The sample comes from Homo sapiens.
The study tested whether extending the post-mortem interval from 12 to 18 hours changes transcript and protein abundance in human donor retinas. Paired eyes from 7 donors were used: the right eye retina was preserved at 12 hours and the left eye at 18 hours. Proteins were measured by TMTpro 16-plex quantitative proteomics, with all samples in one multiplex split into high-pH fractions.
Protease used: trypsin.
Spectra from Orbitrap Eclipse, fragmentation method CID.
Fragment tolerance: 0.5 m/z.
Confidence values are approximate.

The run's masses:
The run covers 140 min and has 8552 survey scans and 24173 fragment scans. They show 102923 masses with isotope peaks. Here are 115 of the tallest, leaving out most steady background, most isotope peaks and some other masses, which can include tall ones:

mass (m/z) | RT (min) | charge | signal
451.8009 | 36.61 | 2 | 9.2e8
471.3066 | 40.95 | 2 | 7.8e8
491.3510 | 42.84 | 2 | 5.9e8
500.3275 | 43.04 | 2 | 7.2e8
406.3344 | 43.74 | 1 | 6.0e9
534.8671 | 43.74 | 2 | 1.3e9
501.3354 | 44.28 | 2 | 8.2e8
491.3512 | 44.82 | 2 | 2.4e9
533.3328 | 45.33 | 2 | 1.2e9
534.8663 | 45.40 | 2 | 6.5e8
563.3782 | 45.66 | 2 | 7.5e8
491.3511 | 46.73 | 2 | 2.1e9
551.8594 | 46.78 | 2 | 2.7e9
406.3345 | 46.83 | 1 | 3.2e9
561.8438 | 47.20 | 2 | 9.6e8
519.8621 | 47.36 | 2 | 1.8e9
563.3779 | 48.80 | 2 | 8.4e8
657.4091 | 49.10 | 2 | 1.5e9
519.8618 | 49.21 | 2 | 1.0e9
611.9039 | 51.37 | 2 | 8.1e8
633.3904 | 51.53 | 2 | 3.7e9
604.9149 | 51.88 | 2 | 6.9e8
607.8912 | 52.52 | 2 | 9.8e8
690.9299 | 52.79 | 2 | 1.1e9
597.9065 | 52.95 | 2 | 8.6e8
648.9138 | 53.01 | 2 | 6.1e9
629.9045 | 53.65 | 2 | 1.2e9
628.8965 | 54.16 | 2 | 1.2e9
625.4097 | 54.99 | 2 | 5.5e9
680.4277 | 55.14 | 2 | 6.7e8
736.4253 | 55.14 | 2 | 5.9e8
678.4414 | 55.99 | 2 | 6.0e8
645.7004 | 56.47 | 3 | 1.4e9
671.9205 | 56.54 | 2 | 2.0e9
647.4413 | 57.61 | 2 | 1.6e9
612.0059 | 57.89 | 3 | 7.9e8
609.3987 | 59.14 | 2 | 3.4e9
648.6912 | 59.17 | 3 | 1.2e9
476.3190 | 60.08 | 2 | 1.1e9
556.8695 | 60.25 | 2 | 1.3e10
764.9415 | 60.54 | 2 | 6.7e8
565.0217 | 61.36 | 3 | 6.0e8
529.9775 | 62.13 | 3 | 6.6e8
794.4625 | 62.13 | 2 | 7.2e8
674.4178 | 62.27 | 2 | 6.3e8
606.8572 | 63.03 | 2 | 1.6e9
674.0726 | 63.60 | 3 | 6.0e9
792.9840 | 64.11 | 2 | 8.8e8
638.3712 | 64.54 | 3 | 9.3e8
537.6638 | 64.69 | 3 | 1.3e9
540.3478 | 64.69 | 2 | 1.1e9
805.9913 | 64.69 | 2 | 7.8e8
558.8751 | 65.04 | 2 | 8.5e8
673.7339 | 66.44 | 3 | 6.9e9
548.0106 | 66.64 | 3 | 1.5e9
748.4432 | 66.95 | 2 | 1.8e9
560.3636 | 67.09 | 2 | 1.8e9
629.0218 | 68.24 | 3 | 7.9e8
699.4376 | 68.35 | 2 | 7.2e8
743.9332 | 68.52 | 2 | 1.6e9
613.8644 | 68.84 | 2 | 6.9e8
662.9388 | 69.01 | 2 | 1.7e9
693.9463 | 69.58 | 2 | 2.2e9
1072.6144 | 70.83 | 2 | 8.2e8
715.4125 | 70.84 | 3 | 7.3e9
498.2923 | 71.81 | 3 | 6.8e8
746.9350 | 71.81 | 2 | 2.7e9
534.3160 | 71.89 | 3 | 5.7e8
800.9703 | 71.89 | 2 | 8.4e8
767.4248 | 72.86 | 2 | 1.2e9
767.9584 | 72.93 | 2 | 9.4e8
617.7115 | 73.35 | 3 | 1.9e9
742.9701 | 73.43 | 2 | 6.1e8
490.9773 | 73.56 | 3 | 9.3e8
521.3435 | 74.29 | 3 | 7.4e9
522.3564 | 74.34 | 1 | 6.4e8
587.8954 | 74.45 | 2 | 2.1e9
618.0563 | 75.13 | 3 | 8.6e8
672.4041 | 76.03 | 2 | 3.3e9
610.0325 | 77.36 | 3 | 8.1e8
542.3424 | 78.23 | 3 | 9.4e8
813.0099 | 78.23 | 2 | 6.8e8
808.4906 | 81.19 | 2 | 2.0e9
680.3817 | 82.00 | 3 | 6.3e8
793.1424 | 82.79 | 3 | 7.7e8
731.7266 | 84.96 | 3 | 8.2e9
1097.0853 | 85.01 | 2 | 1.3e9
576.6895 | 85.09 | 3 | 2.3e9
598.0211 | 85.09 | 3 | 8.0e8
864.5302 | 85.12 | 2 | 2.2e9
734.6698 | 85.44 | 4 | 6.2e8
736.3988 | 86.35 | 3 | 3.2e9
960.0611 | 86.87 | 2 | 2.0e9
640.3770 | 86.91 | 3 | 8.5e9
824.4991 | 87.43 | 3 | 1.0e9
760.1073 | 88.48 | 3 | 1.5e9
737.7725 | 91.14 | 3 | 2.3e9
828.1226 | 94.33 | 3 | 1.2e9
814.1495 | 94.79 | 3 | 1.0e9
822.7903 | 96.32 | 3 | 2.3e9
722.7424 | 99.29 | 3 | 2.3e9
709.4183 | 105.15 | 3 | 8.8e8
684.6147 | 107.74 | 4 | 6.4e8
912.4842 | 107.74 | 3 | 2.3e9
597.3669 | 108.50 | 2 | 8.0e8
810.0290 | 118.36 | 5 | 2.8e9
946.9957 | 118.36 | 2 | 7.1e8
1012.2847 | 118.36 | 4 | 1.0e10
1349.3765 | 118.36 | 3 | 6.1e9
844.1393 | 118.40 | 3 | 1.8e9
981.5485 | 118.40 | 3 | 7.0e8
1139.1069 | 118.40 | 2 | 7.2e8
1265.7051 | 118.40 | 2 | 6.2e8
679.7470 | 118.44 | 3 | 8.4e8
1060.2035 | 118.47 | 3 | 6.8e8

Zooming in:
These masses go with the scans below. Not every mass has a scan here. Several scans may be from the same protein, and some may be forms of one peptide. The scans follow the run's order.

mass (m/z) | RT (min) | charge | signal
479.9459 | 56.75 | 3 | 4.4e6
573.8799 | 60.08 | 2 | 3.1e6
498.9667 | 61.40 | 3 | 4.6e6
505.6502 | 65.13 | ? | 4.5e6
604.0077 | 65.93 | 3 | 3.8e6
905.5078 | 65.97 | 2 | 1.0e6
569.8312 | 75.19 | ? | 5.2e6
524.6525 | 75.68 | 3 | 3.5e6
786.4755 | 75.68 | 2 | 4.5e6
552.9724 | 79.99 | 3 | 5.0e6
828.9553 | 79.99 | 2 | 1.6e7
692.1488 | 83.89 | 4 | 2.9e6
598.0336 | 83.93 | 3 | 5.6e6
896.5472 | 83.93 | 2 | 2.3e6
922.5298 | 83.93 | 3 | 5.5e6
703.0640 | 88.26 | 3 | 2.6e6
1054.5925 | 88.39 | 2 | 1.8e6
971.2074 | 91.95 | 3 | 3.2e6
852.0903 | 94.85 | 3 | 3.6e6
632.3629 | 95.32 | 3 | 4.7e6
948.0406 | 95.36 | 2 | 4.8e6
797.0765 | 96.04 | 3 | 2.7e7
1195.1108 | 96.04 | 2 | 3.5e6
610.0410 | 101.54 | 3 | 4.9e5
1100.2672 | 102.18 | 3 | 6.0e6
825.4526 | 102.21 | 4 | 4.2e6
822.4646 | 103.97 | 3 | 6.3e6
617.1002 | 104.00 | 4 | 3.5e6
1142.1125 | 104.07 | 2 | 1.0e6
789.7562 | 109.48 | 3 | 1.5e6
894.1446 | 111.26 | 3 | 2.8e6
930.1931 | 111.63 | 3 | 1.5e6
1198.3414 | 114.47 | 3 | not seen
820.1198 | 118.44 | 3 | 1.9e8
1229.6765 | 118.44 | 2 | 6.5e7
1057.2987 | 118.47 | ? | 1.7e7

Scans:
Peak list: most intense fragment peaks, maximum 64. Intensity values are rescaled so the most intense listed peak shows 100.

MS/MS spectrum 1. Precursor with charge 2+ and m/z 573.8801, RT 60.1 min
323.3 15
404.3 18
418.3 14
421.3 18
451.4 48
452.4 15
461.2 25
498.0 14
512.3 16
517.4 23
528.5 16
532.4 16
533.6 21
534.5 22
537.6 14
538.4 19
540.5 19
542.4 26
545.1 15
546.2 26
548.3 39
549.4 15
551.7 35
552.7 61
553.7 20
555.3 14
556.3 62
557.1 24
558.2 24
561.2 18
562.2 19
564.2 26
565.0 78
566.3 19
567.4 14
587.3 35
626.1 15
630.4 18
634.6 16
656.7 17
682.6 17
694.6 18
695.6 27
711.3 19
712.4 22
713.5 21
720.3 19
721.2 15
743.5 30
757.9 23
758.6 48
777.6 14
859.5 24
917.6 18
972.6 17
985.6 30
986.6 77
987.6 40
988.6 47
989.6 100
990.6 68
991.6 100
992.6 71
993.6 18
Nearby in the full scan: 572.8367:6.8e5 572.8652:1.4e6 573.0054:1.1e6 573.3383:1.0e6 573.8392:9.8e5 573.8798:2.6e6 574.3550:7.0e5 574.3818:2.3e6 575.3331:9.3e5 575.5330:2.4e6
Fragment assignments: {"y6": 630.4, "b1": 418.3, "b2": 517.4, "b5": 758.6, "b6": 859.5, "b7": 972.6, "prec-H2O^2+": 565.0}
Best match: (tmtpro)-LVAVATLR (45%); else (tmtpro)-VLLQTLR (10%)
More than one peptide fits the precursor and some of the fragments.

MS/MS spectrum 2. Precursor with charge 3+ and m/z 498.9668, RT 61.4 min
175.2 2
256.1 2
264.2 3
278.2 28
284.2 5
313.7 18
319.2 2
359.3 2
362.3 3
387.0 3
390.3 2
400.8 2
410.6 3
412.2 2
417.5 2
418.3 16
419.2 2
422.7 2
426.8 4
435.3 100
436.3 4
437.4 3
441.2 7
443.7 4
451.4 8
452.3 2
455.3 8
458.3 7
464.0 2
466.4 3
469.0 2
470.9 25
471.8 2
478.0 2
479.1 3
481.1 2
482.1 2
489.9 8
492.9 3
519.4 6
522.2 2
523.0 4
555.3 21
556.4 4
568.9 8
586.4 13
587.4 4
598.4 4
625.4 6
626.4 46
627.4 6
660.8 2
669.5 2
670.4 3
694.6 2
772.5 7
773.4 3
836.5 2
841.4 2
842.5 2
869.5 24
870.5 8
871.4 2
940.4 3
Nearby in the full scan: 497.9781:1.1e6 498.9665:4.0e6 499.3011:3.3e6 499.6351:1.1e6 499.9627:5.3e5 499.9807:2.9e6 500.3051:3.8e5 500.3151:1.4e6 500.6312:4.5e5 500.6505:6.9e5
Fragment assignments: {"y1": 175.2, "y3": 359.3, "y4": 458.3, "y5": 586.4, "y6": 772.5, "y7": 869.5, "y7^2+": 435.3, "y8^2+": 470.9, "b1": 418.3, "b2": 555.3, "b2^2+": 278.2, "b3": 626.4, "b3^2+": 313.7, "b4^2+": 362.3, "b5^2+": 455.3, "b6^2+": 519.4, "b7^2+": 568.9, "b8^2+": 625.4, "a3": 598.4, "b1 isotope": 419.2, "b2 isotope": 556.4, "y5 isotope": 587.4, "b3 isotope": 627.4, "y6 isotope": 773.4, "y7 isotope": 870.5}
Best match: (tmtpro)-IHAPWQVLAR (99%)
From: Anoctamin-2 (ANO2, Q9NQ90)

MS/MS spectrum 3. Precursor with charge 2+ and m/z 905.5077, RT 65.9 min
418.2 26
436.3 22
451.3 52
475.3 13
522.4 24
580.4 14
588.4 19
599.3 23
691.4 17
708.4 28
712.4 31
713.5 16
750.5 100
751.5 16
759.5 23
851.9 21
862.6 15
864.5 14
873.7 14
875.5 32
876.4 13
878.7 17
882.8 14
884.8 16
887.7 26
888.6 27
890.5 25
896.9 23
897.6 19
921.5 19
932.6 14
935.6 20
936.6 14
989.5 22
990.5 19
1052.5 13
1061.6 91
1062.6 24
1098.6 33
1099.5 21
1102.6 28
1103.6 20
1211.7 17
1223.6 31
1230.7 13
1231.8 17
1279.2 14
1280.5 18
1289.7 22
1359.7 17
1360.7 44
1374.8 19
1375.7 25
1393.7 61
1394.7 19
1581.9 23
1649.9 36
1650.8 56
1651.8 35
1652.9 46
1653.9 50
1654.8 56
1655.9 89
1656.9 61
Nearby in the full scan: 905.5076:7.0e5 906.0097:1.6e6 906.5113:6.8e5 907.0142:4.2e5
Fragment assignments: {"y1": 451.3, "y2": 580.4, "y3": 708.4, "y5": 935.6, "y6": 1098.6, "y7": 1211.7, "y8": 1374.8, "b1": 436.3, "b2": 599.3, "b3": 712.4, "b4": 875.5, "b5": 989.5, "b6": 1102.6, "b7": 1230.7, "b8": 1359.7, "y3-NH3": 691.4, "b3 isotope": 713.5, "b4 isotope": 876.4, "y5 isotope": 936.6, "y6 isotope": 1099.5, "b6 isotope": 1103.6}
Best match: (tmtpro)-MYLYNIQEK(tmtpro) (99%)
From: Anoctamin-2 (ANO2, Q9NQ90)

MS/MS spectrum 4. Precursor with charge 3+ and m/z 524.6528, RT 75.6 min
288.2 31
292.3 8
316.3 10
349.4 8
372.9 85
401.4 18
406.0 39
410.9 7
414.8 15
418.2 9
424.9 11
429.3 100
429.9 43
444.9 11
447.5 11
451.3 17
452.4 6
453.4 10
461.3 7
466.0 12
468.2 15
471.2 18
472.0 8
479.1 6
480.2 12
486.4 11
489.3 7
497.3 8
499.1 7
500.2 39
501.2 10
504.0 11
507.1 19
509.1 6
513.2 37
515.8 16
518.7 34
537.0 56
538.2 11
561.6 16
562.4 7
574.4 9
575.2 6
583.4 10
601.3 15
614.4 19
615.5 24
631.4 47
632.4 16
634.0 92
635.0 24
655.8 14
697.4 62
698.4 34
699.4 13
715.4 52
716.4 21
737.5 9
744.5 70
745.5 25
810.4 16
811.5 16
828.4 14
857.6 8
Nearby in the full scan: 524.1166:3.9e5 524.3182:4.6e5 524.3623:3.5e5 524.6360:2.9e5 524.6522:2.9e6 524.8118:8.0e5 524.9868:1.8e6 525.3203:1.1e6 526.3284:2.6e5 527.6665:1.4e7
Fragment assignments: {"y2": 288.2, "y4": 500.2, "y5": 601.3, "y6": 715.4, "y7": 828.4, "y7^2+": 414.8, "y8^2+": 471.2, "y9^2+": 507.1, "b2": 489.3, "b4": 631.4, "b5": 744.5, "b6": 857.6, "b6^2+": 429.3, "b7^2+": 486.4, "b8^2+": 537.0, "y6-H2O^2+": 349.4, "b10-H2O^2+": 634.0, "a2": 461.3, "prec-H2O^3+": 518.7, "y4 isotope": 501.2, "b4 isotope": 632.4, "y6 isotope": 716.4, "b5 isotope": 745.5}
Best match: (tmtpro)-IAAAILNTPDLR (99%)
From: Aspartate aminotransferase, mitochondrial (GOT2, P00505)

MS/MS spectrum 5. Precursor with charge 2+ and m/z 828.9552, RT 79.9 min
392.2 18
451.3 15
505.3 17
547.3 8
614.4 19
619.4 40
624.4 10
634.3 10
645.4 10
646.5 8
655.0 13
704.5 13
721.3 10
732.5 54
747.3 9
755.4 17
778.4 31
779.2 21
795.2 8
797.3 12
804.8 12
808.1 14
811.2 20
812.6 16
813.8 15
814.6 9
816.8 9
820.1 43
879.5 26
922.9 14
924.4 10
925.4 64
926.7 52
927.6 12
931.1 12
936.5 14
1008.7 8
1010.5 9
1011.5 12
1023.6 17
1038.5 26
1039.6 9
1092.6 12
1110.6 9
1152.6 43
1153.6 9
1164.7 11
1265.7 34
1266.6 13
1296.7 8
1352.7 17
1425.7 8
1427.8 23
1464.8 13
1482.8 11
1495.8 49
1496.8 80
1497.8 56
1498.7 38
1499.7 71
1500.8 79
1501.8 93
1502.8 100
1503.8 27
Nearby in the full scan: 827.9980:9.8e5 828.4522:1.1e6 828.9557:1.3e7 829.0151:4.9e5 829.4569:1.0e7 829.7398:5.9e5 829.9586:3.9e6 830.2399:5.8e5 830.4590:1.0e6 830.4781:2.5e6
Fragment assignments: {"y4": 547.3, "y5": 634.3, "y6": 721.3, "y7": 778.4, "y8": 925.4, "y9": 1038.5, "y10": 1152.6, "y11": 1265.7, "b1": 392.2, "b2": 505.3, "b3": 619.4, "b4": 732.5, "b5": 879.5, "b6": 936.5, "b7": 1023.6, "b8": 1110.6, "b9": 1296.7, "b11": 1482.8, "b8-H2O": 1092.6, "b11-H2O": 1464.8, "a4": 704.5, "prec-H2O^2+": 820.1, "y9 isotope": 1039.6, "y10 isotope": 1153.6, "y11 isotope": 1266.6}
Best match: (tmtpro)-SLNIFGSSWSVR (99%)
From: V-type proton ATPase 116 kDa subunit a 1 (ATP6V0A1, Q93050)

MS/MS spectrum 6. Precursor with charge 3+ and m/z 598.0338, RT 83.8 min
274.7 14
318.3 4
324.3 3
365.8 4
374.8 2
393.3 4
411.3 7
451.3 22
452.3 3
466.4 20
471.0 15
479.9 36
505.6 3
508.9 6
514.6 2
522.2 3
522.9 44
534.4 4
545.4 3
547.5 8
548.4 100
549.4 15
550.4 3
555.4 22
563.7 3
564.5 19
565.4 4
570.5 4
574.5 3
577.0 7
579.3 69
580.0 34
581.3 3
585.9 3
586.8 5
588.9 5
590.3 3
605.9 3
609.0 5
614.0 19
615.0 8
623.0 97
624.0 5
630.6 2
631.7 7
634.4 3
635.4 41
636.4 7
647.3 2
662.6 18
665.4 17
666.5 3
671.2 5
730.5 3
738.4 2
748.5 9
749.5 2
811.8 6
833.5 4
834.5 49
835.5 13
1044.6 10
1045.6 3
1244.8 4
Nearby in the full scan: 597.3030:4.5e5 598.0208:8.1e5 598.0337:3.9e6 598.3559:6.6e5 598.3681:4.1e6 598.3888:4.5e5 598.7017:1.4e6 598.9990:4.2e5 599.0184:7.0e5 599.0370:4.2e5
Fragment assignments: {"y1": 451.3, "y2": 548.4, "y2^2+": 274.7, "y3": 635.4, "y3^2+": 318.3, "y4": 748.5, "y4^2+": 374.8, "y6^2+": 479.9, "b3": 590.3, "b5": 834.5, "b6^2+": 466.4, "b7": 1044.6, "b7^2+": 522.9, "b8^2+": 579.3, "b9": 1244.8, "b9^2+": 623.0, "y4-H2O": 730.5, "y6-H2O^2+": 471.0, "b9-H2O^2+": 614.0, "b10-H2O^2+": 662.6, "y1 isotope": 452.3, "y2 isotope": 549.4, "y3 isotope": 636.4, "y4 isotope": 749.5, "b5 isotope": 835.5, "b7 isotope": 1045.6}
Best match: (tmtpro)-LGDPFPILSPK(tmtpro) (99%)
From: Golgi pH regulator A (GPR89A, B7ZAQ6)

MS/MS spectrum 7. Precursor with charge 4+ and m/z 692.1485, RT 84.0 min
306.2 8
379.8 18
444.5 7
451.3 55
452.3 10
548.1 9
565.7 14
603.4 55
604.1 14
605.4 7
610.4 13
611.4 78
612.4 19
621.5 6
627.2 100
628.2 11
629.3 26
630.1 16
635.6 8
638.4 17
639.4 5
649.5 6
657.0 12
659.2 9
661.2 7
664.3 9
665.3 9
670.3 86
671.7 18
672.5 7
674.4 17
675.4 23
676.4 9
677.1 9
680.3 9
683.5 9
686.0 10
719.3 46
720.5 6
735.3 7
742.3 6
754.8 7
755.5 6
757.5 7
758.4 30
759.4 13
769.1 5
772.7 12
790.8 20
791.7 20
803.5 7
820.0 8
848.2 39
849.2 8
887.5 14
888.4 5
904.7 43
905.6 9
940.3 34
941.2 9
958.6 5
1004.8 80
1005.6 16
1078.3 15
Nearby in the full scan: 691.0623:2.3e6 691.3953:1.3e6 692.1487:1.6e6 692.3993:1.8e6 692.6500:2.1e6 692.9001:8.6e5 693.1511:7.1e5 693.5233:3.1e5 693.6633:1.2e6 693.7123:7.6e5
Fragment assignments: {"y1": 451.3, "y2": 611.4, "y2^2+": 306.2, "y3": 758.4, "y3^2+": 379.8, "y4": 887.5, "y4^2+": 444.5, "y5": 958.6, "y11^2+": 754.8, "b4^2+": 548.1, "b6^2+": 686.0, "b8^2+": 790.8, "b10^2+": 848.2, "b11^2+": 904.7, "b12^2+": 940.3, "b13^2+": 1004.8, "b14^2+": 1078.3, "y1 isotope": 452.3, "y2 isotope": 612.4, "y3 isotope": 759.4, "y4 isotope": 888.4}
Best match: (tmtpro)-LDK(tmtpro)EYLPIGGLAEFC(cam)K(tmtpro) (99%)
From: Aspartate aminotransferase, mitochondrial (GOT2, P00505)

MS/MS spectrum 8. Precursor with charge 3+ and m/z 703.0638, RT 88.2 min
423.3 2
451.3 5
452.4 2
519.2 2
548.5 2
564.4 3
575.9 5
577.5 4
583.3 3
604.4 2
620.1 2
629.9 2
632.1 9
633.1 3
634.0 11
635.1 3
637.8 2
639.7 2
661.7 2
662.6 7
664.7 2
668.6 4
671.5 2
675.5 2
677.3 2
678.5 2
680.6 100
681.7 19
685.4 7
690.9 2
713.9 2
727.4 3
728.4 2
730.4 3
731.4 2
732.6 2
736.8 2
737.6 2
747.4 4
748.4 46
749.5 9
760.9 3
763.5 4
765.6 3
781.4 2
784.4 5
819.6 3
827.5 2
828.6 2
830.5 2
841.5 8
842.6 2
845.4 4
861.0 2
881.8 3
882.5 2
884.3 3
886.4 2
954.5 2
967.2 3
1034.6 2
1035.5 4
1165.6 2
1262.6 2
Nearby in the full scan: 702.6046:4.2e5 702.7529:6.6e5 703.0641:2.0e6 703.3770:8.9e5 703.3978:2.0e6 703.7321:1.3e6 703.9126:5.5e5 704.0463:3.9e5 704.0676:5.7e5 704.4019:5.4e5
Fragment assignments: {"y6": 727.4, "y7": 784.4, "y8": 841.5, "y12": 1165.6, "y12^2+": 583.3, "y13^2+": 632.1, "y14^2+": 680.6, "b4": 748.4, "b5": 845.4, "b9^2+": 577.5, "b10^2+": 634.0, "b11^2+": 662.6, "b12^2+": 690.9, "b17^2+": 967.2, "y6 isotope": 728.4, "b4 isotope": 749.5, "y8 isotope": 842.6}
Best match: (tmtpro)-WGSLPPPGGLGGPWVAVR (99%)
From: Probable N-acetyltransferase 14 (NAT14, Q8WUY8)

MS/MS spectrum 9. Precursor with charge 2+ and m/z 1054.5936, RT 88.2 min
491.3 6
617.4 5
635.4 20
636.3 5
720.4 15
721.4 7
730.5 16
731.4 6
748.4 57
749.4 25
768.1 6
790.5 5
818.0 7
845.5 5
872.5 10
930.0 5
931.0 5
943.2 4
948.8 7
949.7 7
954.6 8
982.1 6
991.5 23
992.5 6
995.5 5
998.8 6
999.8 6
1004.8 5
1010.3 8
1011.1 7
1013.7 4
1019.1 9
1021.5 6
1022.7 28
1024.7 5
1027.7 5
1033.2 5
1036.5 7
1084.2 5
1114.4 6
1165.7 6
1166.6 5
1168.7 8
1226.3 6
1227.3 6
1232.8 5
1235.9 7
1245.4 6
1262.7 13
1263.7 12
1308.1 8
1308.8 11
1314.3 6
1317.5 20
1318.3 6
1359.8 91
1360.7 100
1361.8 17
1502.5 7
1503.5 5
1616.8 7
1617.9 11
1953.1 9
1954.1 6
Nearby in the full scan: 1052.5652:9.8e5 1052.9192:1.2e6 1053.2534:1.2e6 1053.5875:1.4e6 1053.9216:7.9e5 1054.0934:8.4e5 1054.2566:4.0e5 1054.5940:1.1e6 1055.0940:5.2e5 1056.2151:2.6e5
Fragment assignments: {"y9": 954.6, "y12": 1165.7, "y13": 1262.7, "y14": 1359.8, "y17": 1616.8, "b1": 491.3, "b3": 635.4, "b4": 748.4, "b5": 845.5, "b3-H2O": 617.4, "b4-H2O": 730.5, "b7-H2O": 1021.5, "a4": 720.4, "b3 isotope": 636.3, "b4 isotope": 749.4, "y12 isotope": 1166.6, "y13 isotope": 1263.7}
Best match: (tmtpro)-WGSLPPPGGLGGPWVAVR via the M+1 peak (90%)
From: Probable N-acetyltransferase 14 (NAT14, Q8WUY8)

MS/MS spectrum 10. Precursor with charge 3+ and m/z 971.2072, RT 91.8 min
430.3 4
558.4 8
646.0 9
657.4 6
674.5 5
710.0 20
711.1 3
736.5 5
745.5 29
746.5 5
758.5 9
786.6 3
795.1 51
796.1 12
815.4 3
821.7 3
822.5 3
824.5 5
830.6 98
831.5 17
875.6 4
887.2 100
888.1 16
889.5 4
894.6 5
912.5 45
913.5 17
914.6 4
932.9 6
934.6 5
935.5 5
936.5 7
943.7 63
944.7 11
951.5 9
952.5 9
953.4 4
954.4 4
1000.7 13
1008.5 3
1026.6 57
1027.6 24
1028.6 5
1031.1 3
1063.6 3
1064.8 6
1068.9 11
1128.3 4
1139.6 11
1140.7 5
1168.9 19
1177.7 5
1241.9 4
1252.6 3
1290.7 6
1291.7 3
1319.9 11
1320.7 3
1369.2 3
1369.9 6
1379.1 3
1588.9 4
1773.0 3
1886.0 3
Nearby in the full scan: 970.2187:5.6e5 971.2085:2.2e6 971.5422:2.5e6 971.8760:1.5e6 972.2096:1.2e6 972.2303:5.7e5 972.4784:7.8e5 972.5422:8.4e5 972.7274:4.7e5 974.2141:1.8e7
Fragment assignments: {"y4": 430.3, "y5": 558.4, "y6": 657.4, "y7": 758.5, "y8": 815.4, "y9": 912.5, "y11": 1026.6, "y12": 1139.6, "y13": 1252.6, "b7": 935.5, "b8": 1063.6, "b10": 1290.7, "b10^2+": 646.0, "b12^2+": 710.0, "b13^2+": 745.5, "b14": 1588.9, "b14^2+": 795.1, "b15^2+": 830.6, "b16": 1773.0, "b16^2+": 887.2, "b17": 1886.0, "b17^2+": 943.7, "b19^2+": 1000.7, "b22^2+": 1128.3, "b26^2+": 1319.9, "b27^2+": 1369.2, "y9-H2O": 894.6, "y10-H2O": 951.5, "y10-NH3": 952.5, "y11-H2O": 1008.5, "b17-H2O^2+": 934.6, "b21-H2O^2+": 1068.9, "b23-H2O^2+": 1168.9, "y9 isotope": 913.5, "y10-NH3 isotope": 953.4, "y11 isotope": 1027.6, "y12 isotope": 1140.7, "b10 isotope": 1291.7}
Best match: (tmtpro)-GMGSGQLQNLGAAVAILGGPGTVQGVVR (99%)
From: Copper chaperone for superoxide dismutase (CCS, O14618)

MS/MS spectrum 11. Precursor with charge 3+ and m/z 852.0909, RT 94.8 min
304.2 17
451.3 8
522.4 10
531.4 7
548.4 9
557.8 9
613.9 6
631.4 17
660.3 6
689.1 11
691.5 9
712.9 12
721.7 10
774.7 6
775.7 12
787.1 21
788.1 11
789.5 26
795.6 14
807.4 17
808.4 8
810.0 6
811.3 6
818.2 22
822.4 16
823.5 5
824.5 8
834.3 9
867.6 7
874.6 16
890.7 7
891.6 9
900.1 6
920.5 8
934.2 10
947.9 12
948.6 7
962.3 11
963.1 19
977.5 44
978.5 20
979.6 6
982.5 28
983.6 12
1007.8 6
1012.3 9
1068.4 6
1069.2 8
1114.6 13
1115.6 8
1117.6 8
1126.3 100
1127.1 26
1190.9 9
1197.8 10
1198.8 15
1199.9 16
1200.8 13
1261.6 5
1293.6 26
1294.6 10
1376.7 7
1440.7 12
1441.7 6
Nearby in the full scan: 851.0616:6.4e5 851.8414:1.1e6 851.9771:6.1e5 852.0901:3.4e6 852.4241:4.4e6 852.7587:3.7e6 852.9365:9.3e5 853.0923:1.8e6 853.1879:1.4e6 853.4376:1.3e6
Fragment assignments: {"y2": 304.2, "y5": 660.3, "y6": 807.4, "y7": 920.5, "y8": 977.5, "y9": 1114.6, "y9^2+": 557.8, "y10": 1261.6, "y10^2+": 631.4, "y11": 1376.7, "y11^2+": 689.1, "y13^2+": 787.1, "y17^2+": 1069.2, "b2": 531.4, "b3": 691.5, "b4": 822.4, "b5": 982.5, "b8": 1293.6, "b9": 1440.7, "b10^2+": 789.5, "b11^2+": 818.2, "b12^2+": 874.6, "b13^2+": 947.9, "b16^2+": 1126.3, "b17^2+": 1190.9, "b14^2+ or y16^2+": 1012.3, "y6 isotope": 808.4, "b4 isotope": 823.5, "y8 isotope": 978.5, "b5 isotope": 983.6, "y9 isotope": 1115.6, "b8 isotope": 1294.6, "b9 isotope": 1441.7}
Best match: (tmtpro)-LLC(cam)MC(cam)PVDFHGIFQLDER (99%)
From: Phosphatidylinositol 4-kinase alpha (PI4KA, P42356)

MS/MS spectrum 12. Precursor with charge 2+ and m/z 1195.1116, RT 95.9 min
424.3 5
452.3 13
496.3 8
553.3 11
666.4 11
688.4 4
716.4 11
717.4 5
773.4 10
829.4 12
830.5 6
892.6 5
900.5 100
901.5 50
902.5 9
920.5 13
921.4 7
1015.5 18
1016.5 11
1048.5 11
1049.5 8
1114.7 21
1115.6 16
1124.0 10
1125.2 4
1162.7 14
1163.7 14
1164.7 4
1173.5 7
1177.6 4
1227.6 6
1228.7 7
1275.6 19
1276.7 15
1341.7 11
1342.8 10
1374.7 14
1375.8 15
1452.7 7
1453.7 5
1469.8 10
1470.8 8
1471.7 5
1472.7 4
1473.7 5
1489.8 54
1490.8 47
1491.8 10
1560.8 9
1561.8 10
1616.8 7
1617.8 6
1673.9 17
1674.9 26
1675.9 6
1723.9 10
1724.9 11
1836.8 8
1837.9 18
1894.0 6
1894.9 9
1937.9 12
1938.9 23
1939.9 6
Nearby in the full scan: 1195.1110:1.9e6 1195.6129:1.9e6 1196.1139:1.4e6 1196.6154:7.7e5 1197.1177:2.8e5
Fragment assignments: {"y4": 496.3, "y6": 666.4, "y7": 829.4, "y8": 900.5, "y9": 1015.5, "y10": 1114.7, "y11": 1227.6, "y12": 1341.7, "y13": 1469.8, "y14": 1616.8, "y15": 1673.9, "y16": 1836.8, "y17": 1937.9, "b1": 452.3, "b2": 553.3, "b3": 716.4, "b4": 773.4, "b5": 920.5, "b6": 1048.5, "b7": 1162.7, "b8": 1275.6, "b9": 1374.7, "b10": 1489.8, "b11": 1560.8, "b12": 1723.9, "b14": 1894.0, "y13-NH3": 1452.7, "a1": 424.3, "a3": 688.4, "a5": 892.6, "b3 isotope": 717.4, "y7 isotope": 830.5, "y8 isotope": 901.5, "b5 isotope": 921.4, "y9 isotope": 1016.5, "b6 isotope": 1049.5, "y10 isotope": 1115.6, "b8 isotope": 1276.7, "y12 isotope": 1342.8, "b9 isotope": 1375.8, "y13-NH3 isotope": 1453.7, "y13 isotope": 1470.8, "b10 isotope": 1490.8, "b11 isotope": 1561.8, "y14 isotope": 1617.8, "b12 isotope": 1724.9, "b14 isotope": 1894.9}
Best match: (tmtpro)-FTYGFQNIVDAYGIGTYR (99%)
From: V-type proton ATPase 116 kDa subunit a 1 (ATP6V0A1, Q93050)

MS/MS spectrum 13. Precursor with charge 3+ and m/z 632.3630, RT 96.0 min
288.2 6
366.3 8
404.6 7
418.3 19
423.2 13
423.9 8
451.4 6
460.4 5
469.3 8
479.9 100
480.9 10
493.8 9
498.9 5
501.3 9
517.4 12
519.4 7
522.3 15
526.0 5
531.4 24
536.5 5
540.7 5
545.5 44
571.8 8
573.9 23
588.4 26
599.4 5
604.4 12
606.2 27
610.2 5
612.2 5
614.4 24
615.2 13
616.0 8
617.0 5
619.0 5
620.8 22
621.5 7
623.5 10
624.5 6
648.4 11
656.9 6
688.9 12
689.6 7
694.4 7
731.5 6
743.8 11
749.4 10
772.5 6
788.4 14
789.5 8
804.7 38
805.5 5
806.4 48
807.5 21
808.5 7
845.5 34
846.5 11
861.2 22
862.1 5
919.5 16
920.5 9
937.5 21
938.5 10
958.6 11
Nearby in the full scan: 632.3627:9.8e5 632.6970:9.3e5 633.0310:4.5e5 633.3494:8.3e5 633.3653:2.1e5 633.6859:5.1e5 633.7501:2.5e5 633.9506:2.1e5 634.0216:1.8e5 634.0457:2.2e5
Fragment assignments: {"y2": 288.2, "y4": 501.3, "y5": 648.4, "y6": 749.4, "y7": 806.4, "y8": 937.5, "y8^2+": 469.3, "y9^2+": 526.0, "b2": 517.4, "b5": 845.5, "b6": 958.6, "b6^2+": 479.9, "b7^2+": 545.5, "b12^2+": 804.7, "b13^2+": 861.2, "y7-H2O": 788.4, "y8-H2O": 919.5, "y11-H2O^2+": 623.5, "b3-H2O": 614.4, "b10-H2O^2+": 688.9, "a3": 604.4, "b8^2+ or y10-H2O^2+": 573.9, "y7-H2O isotope": 789.5, "y7 isotope": 807.5, "b5 isotope": 846.5, "y8-H2O isotope": 920.5, "y8 isotope": 938.5}
Best match: (tmtpro)-VLDVNLMGTFNVIR (99%)
From: 3-hydroxyacyl-CoA dehydrogenase type-2 (HSD17B10, Q99714)

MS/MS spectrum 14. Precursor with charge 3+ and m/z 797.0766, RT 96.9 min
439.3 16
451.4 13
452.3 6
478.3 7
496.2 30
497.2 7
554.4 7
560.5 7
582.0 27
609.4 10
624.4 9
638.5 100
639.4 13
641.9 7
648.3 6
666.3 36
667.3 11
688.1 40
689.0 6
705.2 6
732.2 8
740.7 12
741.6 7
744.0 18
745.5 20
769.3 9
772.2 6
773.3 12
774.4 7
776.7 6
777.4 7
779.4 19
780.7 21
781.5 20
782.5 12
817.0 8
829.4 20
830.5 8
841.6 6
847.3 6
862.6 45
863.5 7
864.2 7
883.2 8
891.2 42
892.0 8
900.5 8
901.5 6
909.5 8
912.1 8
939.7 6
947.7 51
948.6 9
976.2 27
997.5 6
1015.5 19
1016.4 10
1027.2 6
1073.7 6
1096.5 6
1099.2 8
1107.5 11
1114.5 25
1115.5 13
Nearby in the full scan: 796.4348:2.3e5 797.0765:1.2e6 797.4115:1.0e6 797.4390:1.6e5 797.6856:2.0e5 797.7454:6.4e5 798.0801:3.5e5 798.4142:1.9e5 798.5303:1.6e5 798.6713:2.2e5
The same neutral mass as scan 12, in a different charge state. Shared peaks include scan 12's b4, y4, y6, y7, y8, y9 and y10.
Fragment assignments: {"y3": 439.3, "y4": 496.2, "y5": 609.4, "y6": 666.3, "y7": 829.4, "y8": 900.5, "y9": 1015.5, "y10": 1114.5, "b4": 773.3, "b7^2+": 582.0, "b8^2+": 638.5, "b9^2+": 688.1, "b10^2+": 745.5, "b12^2+": 862.6, "b13^2+": 891.2, "b14^2+": 947.7, "b15^2+": 976.2, "y4-H2O": 478.3, "y6-H2O": 648.3, "y10-H2O": 1096.5, "y4 isotope": 497.2, "y6 isotope": 667.3, "b4 isotope": 774.4, "y7 isotope": 830.5, "y9 isotope": 1016.4, "y10 isotope": 1115.5}
Best match: (tmtpro)-FTYGFQNIVDAYGIGTYR (99%)
From: V-type proton ATPase 116 kDa subunit a 1 (ATP6V0A1, Q93050)

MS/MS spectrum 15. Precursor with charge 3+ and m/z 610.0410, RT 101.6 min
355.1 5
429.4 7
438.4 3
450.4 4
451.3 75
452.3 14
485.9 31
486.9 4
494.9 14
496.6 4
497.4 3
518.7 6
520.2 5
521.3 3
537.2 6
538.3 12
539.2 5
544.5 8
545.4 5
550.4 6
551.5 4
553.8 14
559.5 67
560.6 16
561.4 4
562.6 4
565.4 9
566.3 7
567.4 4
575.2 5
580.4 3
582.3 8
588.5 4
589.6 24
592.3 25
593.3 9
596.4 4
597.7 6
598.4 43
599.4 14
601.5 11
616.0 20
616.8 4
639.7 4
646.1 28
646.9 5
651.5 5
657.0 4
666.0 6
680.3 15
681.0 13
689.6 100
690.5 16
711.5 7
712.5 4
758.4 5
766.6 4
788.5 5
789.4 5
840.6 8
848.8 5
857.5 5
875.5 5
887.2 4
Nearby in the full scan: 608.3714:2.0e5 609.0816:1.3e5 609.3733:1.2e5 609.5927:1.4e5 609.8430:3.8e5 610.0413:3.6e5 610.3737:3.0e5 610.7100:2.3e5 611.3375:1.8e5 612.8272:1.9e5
Fragment assignments: {"y1": 451.3, "y2": 598.4, "y3": 711.5, "y4": 840.6, "b3": 588.5, "b5": 788.5, "b6": 875.5, "b7^2+": 494.9, "b8^2+": 559.5, "b9^2+": 616.0, "b10^2+": 689.6, "b7-H2O^2+": 485.9, "b10-H2O^2+": 680.3, "y1 isotope": 452.3, "y2 isotope": 599.4, "y3 isotope": 712.5}
Best match: (tmtpro)-GILEASLELFK(tmtpro) (99%)
From: Transient receptor potential cation channel subfamily V member 2 (TRPV2, Q9Y5S1)

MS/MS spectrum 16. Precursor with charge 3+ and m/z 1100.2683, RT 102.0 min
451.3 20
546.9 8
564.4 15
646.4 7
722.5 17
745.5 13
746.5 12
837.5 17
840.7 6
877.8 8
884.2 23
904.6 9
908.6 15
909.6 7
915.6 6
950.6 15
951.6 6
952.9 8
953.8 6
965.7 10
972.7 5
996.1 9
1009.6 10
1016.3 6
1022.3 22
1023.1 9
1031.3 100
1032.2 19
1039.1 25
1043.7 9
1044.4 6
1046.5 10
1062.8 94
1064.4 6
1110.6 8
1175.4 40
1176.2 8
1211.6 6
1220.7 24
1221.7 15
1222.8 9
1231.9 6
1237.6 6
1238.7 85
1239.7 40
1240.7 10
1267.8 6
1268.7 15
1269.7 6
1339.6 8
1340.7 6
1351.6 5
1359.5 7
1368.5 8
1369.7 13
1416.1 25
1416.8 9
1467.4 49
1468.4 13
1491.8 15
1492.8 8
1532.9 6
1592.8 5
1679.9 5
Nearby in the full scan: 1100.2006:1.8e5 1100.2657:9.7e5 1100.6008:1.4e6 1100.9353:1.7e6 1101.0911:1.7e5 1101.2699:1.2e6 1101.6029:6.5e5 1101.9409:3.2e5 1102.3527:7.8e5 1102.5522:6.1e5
Fragment assignments: {"y1": 451.3, "y2": 564.4, "y4": 722.5, "y5": 837.5, "y6": 950.6, "y8": 1211.6, "y9": 1268.7, "y10": 1369.7, "y11": 1532.9, "y12": 1679.9, "y12^2+": 840.7, "y13^2+": 904.6, "y16^2+": 1031.3, "b3": 646.4, "b4": 745.5, "b5": 908.6, "b6": 1009.6, "b7": 1110.6, "b8": 1238.7, "b11": 1491.8, "b13^2+": 884.2, "b14^2+": 965.7, "b15^2+": 1016.3, "b18^2+": 1175.4, "b19^2+": 1231.9, "b22^2+": 1368.5, "y16-H2O^2+": 1022.3, "b8-H2O": 1220.7, "b5 isotope": 909.6, "y6 isotope": 951.6, "b8-H2O isotope": 1221.7, "b8 isotope": 1239.7, "y9 isotope": 1269.7, "b11 isotope": 1492.8}
Best match: (tmtpro)-VLEVYTTQPGVQFYTGNFLDGTLK(tmtpro) (99%)
From: Galactose mutarotase (GALM, Q96C23)

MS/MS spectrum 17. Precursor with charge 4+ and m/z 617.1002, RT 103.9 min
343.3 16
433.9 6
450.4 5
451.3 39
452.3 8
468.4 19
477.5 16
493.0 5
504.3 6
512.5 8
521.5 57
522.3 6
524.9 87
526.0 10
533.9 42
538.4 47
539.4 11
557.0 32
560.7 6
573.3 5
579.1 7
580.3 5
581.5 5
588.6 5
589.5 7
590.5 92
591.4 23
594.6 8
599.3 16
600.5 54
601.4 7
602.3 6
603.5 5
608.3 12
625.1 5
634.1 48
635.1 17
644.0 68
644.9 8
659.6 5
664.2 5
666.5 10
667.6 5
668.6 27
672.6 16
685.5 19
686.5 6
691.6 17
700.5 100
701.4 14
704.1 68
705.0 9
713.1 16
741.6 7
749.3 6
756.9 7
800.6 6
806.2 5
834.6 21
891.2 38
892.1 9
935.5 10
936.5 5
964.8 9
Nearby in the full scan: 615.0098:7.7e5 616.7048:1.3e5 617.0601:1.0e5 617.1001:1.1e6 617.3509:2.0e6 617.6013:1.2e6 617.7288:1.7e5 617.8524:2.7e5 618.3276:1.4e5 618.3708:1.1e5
Fragment assignments: {"y1": 451.3, "y2": 538.4, "y3": 685.5, "y3^2+": 343.3, "y7^2+": 521.5, "y8^2+": 557.0, "y9^2+": 600.5, "y10^2+": 644.0, "y11^2+": 700.5, "y12^2+": 756.9, "y13^2+": 800.6, "b3": 666.5, "b6^2+": 477.5, "b9^2+": 634.1, "b11^2+": 713.1, "b12^2+": 741.6, "b13^2+": 806.2, "b14^2+": 834.6, "b15^2+": 891.2, "b16^2+": 964.8, "y11-H2O^2+": 691.6, "b6-H2O": 935.5, "b11-H2O^2+": 704.1, "y1 isotope": 452.3, "b3 isotope": 667.6, "y3 isotope": 686.5, "b6-H2O isotope": 936.5}
Best match: (tmtpro)-VYVAESLISSAGEGLFSK(tmtpro) (99%)
From: Histone-lysine N-methyltransferase SETD7 (SETD7, Q8WTS6)

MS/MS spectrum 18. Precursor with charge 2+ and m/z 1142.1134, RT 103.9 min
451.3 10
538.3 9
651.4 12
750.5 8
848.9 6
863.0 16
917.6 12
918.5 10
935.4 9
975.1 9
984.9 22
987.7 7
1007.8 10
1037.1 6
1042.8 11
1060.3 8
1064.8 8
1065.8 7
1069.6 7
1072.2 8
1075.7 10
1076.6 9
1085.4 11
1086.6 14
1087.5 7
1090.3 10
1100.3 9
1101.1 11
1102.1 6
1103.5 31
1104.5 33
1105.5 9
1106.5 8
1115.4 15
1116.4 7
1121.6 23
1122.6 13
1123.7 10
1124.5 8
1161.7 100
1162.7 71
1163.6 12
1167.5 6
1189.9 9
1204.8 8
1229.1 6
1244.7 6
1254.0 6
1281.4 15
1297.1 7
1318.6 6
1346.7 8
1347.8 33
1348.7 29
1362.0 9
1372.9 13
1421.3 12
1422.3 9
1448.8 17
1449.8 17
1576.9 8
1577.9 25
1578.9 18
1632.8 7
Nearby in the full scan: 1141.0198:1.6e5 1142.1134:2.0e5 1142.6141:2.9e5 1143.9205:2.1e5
Fragment assignments: {"y1": 451.3, "y3": 651.4, "y4": 750.5, "y6": 1007.8, "y9": 1348.7, "y10": 1449.8, "y11": 1577.9, "b5": 935.4, "b7": 1161.7, "b11": 1632.8, "b7 isotope": 1162.7, "y11 isotope": 1578.9}
Best match: (tmtpro)-HTYQTEPDRTVAEK(tmtpro) (99%)
From: AMP deaminase 3 (AMPD3, Q01432)

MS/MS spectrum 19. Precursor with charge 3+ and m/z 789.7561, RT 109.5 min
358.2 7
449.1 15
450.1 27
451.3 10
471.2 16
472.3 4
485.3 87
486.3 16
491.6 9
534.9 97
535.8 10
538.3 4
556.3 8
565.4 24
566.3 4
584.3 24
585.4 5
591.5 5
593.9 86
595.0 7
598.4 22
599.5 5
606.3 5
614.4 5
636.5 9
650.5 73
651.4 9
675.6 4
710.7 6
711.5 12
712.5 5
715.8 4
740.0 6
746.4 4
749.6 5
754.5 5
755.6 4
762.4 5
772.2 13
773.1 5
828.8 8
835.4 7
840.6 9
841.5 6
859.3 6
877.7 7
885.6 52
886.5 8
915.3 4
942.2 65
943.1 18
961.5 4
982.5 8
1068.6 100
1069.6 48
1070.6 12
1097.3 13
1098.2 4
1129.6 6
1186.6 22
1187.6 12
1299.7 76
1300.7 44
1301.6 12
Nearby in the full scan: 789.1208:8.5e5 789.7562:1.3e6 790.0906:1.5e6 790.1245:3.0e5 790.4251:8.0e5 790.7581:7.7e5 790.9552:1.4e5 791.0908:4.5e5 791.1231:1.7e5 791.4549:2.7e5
Fragment assignments: {"y4": 485.3, "y5": 598.4, "y6": 711.5, "y7": 840.6, "y9": 1068.6, "y9^2+": 534.9, "y10^2+": 591.5, "b4": 835.4, "b5": 982.5, "b6": 1129.6, "b6^2+": 565.4, "b7": 1186.6, "b7^2+": 593.9, "b8": 1299.7, "b8^2+": 650.5, "b11^2+": 828.8, "b12^2+": 885.6, "b13^2+": 942.2, "b16^2+": 1097.3, "y5 isotope": 599.5, "y6 isotope": 712.5, "y7 isotope": 841.5, "y9 isotope": 1069.6, "b7 isotope": 1187.6, "b8 isotope": 1300.7}
Best match: (tmtpro)-QLC(cam)EFFGIPMEILPNVR (99%)
From: Glycerol kinase (GK, P32189)

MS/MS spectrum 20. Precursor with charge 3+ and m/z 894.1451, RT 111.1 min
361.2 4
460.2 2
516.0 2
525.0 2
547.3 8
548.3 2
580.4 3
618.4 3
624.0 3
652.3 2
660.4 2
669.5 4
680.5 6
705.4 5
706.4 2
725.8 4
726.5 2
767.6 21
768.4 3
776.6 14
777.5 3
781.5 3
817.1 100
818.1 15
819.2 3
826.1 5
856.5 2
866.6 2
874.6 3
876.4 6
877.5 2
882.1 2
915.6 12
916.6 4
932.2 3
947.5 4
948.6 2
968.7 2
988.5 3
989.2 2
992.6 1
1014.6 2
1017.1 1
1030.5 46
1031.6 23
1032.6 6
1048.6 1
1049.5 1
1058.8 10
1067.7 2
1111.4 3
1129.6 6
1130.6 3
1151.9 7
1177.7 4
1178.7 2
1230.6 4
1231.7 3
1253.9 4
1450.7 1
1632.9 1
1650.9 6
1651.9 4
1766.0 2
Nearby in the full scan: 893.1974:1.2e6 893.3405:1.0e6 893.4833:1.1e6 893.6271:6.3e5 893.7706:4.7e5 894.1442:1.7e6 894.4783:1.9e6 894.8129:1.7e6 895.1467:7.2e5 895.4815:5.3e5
Fragment assignments: {"y2": 361.2, "y3": 460.2, "y5": 618.4, "y6": 705.4, "y8": 915.6, "y9": 1030.5, "y10": 1129.6, "y11": 1230.6, "y14^2+": 817.1, "b3": 660.4, "b6": 947.5, "b8": 1177.7, "b10": 1450.7, "b10^2+": 725.8, "b11^2+": 776.6, "b12": 1650.9, "b12^2+": 826.1, "b13": 1766.0, "b14^2+": 932.2, "b15^2+": 988.5, "b11-H2O^2+": 767.6, "b13-H2O^2+": 874.6, "b17-H2O^2+ or y19-H2O^2+": 1058.8, "y6 isotope": 706.4, "y8 isotope": 916.6, "b6 isotope": 948.6, "y9 isotope": 1031.6, "y10 isotope": 1130.6, "b8 isotope": 1178.7, "y11 isotope": 1231.7, "b12 isotope": 1651.9}
Best match: (tmtpro)-ELLSSLTEC(cam)LTVDPLSASVWR (99%)
From: Transmembrane protein 214 (TMEM214, Q6NUQ4)

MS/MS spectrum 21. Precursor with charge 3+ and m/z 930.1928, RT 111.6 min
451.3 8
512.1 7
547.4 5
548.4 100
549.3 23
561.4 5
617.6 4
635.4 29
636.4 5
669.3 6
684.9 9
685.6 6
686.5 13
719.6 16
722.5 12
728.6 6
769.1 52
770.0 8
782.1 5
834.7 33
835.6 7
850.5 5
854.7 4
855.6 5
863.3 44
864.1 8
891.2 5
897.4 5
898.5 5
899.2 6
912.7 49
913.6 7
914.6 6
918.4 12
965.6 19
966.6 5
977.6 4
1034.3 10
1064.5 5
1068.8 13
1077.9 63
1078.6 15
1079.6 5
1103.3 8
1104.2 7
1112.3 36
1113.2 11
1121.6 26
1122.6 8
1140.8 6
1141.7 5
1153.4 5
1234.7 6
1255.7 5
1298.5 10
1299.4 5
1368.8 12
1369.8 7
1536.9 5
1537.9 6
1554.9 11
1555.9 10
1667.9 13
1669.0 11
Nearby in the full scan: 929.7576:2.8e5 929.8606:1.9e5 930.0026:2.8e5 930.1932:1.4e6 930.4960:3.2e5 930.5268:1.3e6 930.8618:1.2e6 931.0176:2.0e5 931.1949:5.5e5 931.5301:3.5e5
Fragment assignments: {"y1": 451.3, "y2": 548.4, "y3": 635.4, "y4": 722.5, "y5": 850.5, "y6": 965.6, "y7": 1064.5, "y8": 1121.6, "y8^2+": 561.4, "y9": 1234.7, "b6": 977.6, "b7": 1140.8, "b8": 1255.7, "b9": 1368.8, "b9^2+": 684.9, "b10^2+": 728.6, "b11": 1554.9, "b12": 1667.9, "b12^2+": 834.7, "b13^2+": 863.3, "b14^2+": 912.7, "b16^2+": 1034.3, "b17^2+": 1077.9, "b2-H2O": 547.4, "b10-H2O^2+": 719.6, "b11-H2O": 1536.9, "b11-H2O^2+": 769.1, "b17-H2O^2+": 1068.8, "b18-H2O^2+ or y18^2+": 1112.3, "y2 isotope": 549.3, "y3 isotope": 636.4, "y6 isotope": 966.6, "y8 isotope": 1122.6, "b7 isotope": 1141.7, "b9 isotope": 1369.8, "b11-H2O isotope": 1537.9, "b11 isotope": 1555.9, "b12 isotope": 1669.0}
Best match: (tmtpro)-FILLDAYDLSVLGVDQSSPK(tmtpro) (99%)
From: Manganese-dependent ADP-ribose/CDP-alcohol diphosphatase (ADPRM, Q3LIE5)

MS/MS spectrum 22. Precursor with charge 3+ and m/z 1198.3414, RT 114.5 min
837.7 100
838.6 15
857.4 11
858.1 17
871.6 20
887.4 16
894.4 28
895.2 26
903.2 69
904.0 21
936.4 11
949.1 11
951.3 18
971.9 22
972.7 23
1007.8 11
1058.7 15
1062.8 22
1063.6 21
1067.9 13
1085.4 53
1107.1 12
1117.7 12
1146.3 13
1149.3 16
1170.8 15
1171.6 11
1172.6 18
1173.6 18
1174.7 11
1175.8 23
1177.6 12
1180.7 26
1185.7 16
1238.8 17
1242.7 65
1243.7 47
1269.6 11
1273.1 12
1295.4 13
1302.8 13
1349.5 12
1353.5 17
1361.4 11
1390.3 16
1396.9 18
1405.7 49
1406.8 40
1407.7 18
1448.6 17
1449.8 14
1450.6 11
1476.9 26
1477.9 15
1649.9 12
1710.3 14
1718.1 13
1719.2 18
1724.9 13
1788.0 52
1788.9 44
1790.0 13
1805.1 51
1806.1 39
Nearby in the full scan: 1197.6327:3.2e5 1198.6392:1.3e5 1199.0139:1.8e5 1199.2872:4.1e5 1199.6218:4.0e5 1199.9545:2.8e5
Fragment assignments: {"y13": 1185.7, "y14": 1242.7, "y15": 1405.7, "y16": 1476.9, "y19": 1788.0, "y19^2+": 894.4, "y20^2+": 951.3, "y28^2+": 1361.4, "y29^2+": 1396.9, "b6": 871.6, "b9": 1180.7, "b15": 1805.1, "b15^2+": 903.2, "b18^2+": 1058.7, "b20^2+": 1175.8, "b19-H2O^2+": 1085.4, "y14 isotope": 1243.7, "y16 isotope": 1477.9, "y19 isotope": 1788.9, "b15 isotope": 1806.1}
Best match: (tmtpro)-TPLPSAPVLPELTAIPLTAYGPM(ox)AAAAAAAAVVR via the M+1 peak (90%)
From: RNA-binding protein Musashi homolog 1 (MSI1, O43347)

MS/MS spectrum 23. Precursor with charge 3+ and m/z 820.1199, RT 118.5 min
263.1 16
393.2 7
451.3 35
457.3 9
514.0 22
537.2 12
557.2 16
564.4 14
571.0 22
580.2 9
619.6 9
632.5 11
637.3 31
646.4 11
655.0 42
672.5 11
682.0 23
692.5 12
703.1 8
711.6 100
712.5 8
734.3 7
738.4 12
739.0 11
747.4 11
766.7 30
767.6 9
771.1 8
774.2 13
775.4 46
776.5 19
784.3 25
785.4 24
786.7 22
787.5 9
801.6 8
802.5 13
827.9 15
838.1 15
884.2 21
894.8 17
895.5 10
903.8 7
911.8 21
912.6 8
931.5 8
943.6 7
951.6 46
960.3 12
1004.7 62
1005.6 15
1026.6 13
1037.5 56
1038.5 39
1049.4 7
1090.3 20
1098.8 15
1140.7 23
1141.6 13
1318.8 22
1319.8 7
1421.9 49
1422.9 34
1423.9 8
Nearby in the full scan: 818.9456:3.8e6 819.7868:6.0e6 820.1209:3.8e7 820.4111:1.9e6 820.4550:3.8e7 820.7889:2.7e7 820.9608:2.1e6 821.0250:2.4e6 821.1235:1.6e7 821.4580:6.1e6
Fragment assignments: {"y2": 263.1, "y5": 580.2, "y6": 637.3, "y7": 784.3, "y10": 1037.5, "y13": 1318.8, "b4": 672.5, "b5^2+": 393.2, "b7": 1026.6, "b7^2+": 514.0, "b8": 1140.7, "b8^2+": 571.0, "b10^2+": 655.0, "b11": 1421.9, "b11^2+": 711.6, "b14^2+": 838.1, "b15^2+": 911.8, "b19^2+": 1098.8, "b6-H2O": 895.5, "y10 isotope": 1038.5, "b8 isotope": 1141.6, "y13 isotope": 1319.8, "b11 isotope": 1422.9}
Best match: (tmtpro)-GNPVLQLNPALPGVFGGPYPF (90%)
From: V-type proton ATPase 116 kDa subunit a 1 (ATP6V0A1, Q93050)

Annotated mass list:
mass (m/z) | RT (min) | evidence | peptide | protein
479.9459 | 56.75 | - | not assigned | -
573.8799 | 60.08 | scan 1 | (tmtpro)-LVAVATLR (only a guess) | -
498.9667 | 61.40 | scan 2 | (tmtpro)-IHAPWQVLAR | ANO2
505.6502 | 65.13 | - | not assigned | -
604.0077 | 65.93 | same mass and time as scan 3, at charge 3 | (tmtpro)-MYLYNIQEK(tmtpro) | ANO2
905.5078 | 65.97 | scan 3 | (tmtpro)-MYLYNIQEK(tmtpro) | ANO2
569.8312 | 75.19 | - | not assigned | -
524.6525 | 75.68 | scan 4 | (tmtpro)-IAAAILNTPDLR | GOT2
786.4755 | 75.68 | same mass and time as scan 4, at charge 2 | (tmtpro)-IAAAILNTPDLR | GOT2
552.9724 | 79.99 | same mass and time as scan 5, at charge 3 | (tmtpro)-SLNIFGSSWSVR | ATP6V0A1
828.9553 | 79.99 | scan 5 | (tmtpro)-SLNIFGSSWSVR | ATP6V0A1
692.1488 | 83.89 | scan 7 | (tmtpro)-LDK(tmtpro)EYLPIGGLAEFC(cam)K(tmtpro) | GOT2
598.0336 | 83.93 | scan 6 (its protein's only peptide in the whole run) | (tmtpro)-LGDPFPILSPK(tmtpro) | GPR89A (rests on one peptide)
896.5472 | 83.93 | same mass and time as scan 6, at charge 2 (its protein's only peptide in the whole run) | (tmtpro)-LGDPFPILSPK(tmtpro) | GPR89A (rests on one peptide)
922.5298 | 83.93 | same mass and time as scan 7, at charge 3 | (tmtpro)-LDK(tmtpro)EYLPIGGLAEFC(cam)K(tmtpro) | GOT2
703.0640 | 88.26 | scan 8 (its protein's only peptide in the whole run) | (tmtpro)-WGSLPPPGGLGGPWVAVR | NAT14 (rests on one peptide)
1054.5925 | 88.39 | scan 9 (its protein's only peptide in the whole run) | (tmtpro)-WGSLPPPGGLGGPWVAVR via the M+1 peak | NAT14 (rests on one peptide)
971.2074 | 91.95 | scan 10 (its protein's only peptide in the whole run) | (tmtpro)-GMGSGQLQNLGAAVAILGGPGTVQGVVR | CCS (rests on one peptide)
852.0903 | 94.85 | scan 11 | (tmtpro)-LLC(cam)MC(cam)PVDFHGIFQLDER | PI4KA
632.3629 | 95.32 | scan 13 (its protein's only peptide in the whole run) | (tmtpro)-VLDVNLMGTFNVIR | HSD17B10 (rests on one peptide)
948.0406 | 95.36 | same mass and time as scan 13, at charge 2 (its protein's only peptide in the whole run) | (tmtpro)-VLDVNLMGTFNVIR | HSD17B10 (rests on one peptide)
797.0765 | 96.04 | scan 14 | (tmtpro)-FTYGFQNIVDAYGIGTYR | ATP6V0A1
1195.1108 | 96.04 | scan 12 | (tmtpro)-FTYGFQNIVDAYGIGTYR | ATP6V0A1
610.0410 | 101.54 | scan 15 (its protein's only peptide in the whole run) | (tmtpro)-GILEASLELFK(tmtpro) | TRPV2 (rests on one peptide)
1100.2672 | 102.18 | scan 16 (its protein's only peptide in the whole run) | (tmtpro)-VLEVYTTQPGVQFYTGNFLDGTLK(tmtpro) | GALM (rests on one peptide)
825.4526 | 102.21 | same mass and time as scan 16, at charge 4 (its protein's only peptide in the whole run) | (tmtpro)-VLEVYTTQPGVQFYTGNFLDGTLK(tmtpro) | GALM (rests on one peptide)
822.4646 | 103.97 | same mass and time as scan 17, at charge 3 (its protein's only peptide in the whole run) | (tmtpro)-VYVAESLISSAGEGLFSK(tmtpro) | SETD7 (rests on one peptide)
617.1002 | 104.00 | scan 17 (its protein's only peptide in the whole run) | (tmtpro)-VYVAESLISSAGEGLFSK(tmtpro) | SETD7 (rests on one peptide)
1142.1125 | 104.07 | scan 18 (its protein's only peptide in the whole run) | (tmtpro)-HTYQTEPDRTVAEK(tmtpro) | AMPD3 (rests on one peptide)
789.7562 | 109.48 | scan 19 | (tmtpro)-QLC(cam)EFFGIPMEILPNVR | GK
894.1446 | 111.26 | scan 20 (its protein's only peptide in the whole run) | (tmtpro)-ELLSSLTEC(cam)LTVDPLSASVWR | TMEM214 (rests on one peptide)
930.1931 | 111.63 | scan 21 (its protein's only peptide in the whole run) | (tmtpro)-FILLDAYDLSVLGVDQSSPK(tmtpro) | ADPRM (rests on one peptide)
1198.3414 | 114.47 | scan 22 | (tmtpro)-TPLPSAPVLPELTAIPLTAYGPM(ox)AAAAAAAAVVR via the M+1 peak | MSI1
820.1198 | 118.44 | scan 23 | (tmtpro)-GNPVLQLNPALPGVFGGPYPF | ATP6V0A1
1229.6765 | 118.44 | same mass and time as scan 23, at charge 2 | (tmtpro)-GNPVLQLNPALPGVFGGPYPF | ATP6V0A1
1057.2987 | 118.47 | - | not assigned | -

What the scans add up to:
- Scans 2 and 3: 2 peptides of Anoctamin-2 (ANO2, Q9NQ90). These scans cover residues 189-198 and 261-269 of its 1003 residues.
- Scans 4 and 7: 2 peptides of Aspartate aminotransferase, mitochondrial (GOT2, P00505). These scans cover residues 92-107 and 326-337 of its 430 residues.
- Scans 5, 12, 14 and 23: 3 peptides of V-type proton ATPase 116 kDa subunit a 1 (ATP6V0A1, Q93050). These scans cover residues 370-387, 471-482 and 496-516 of its 837 residues.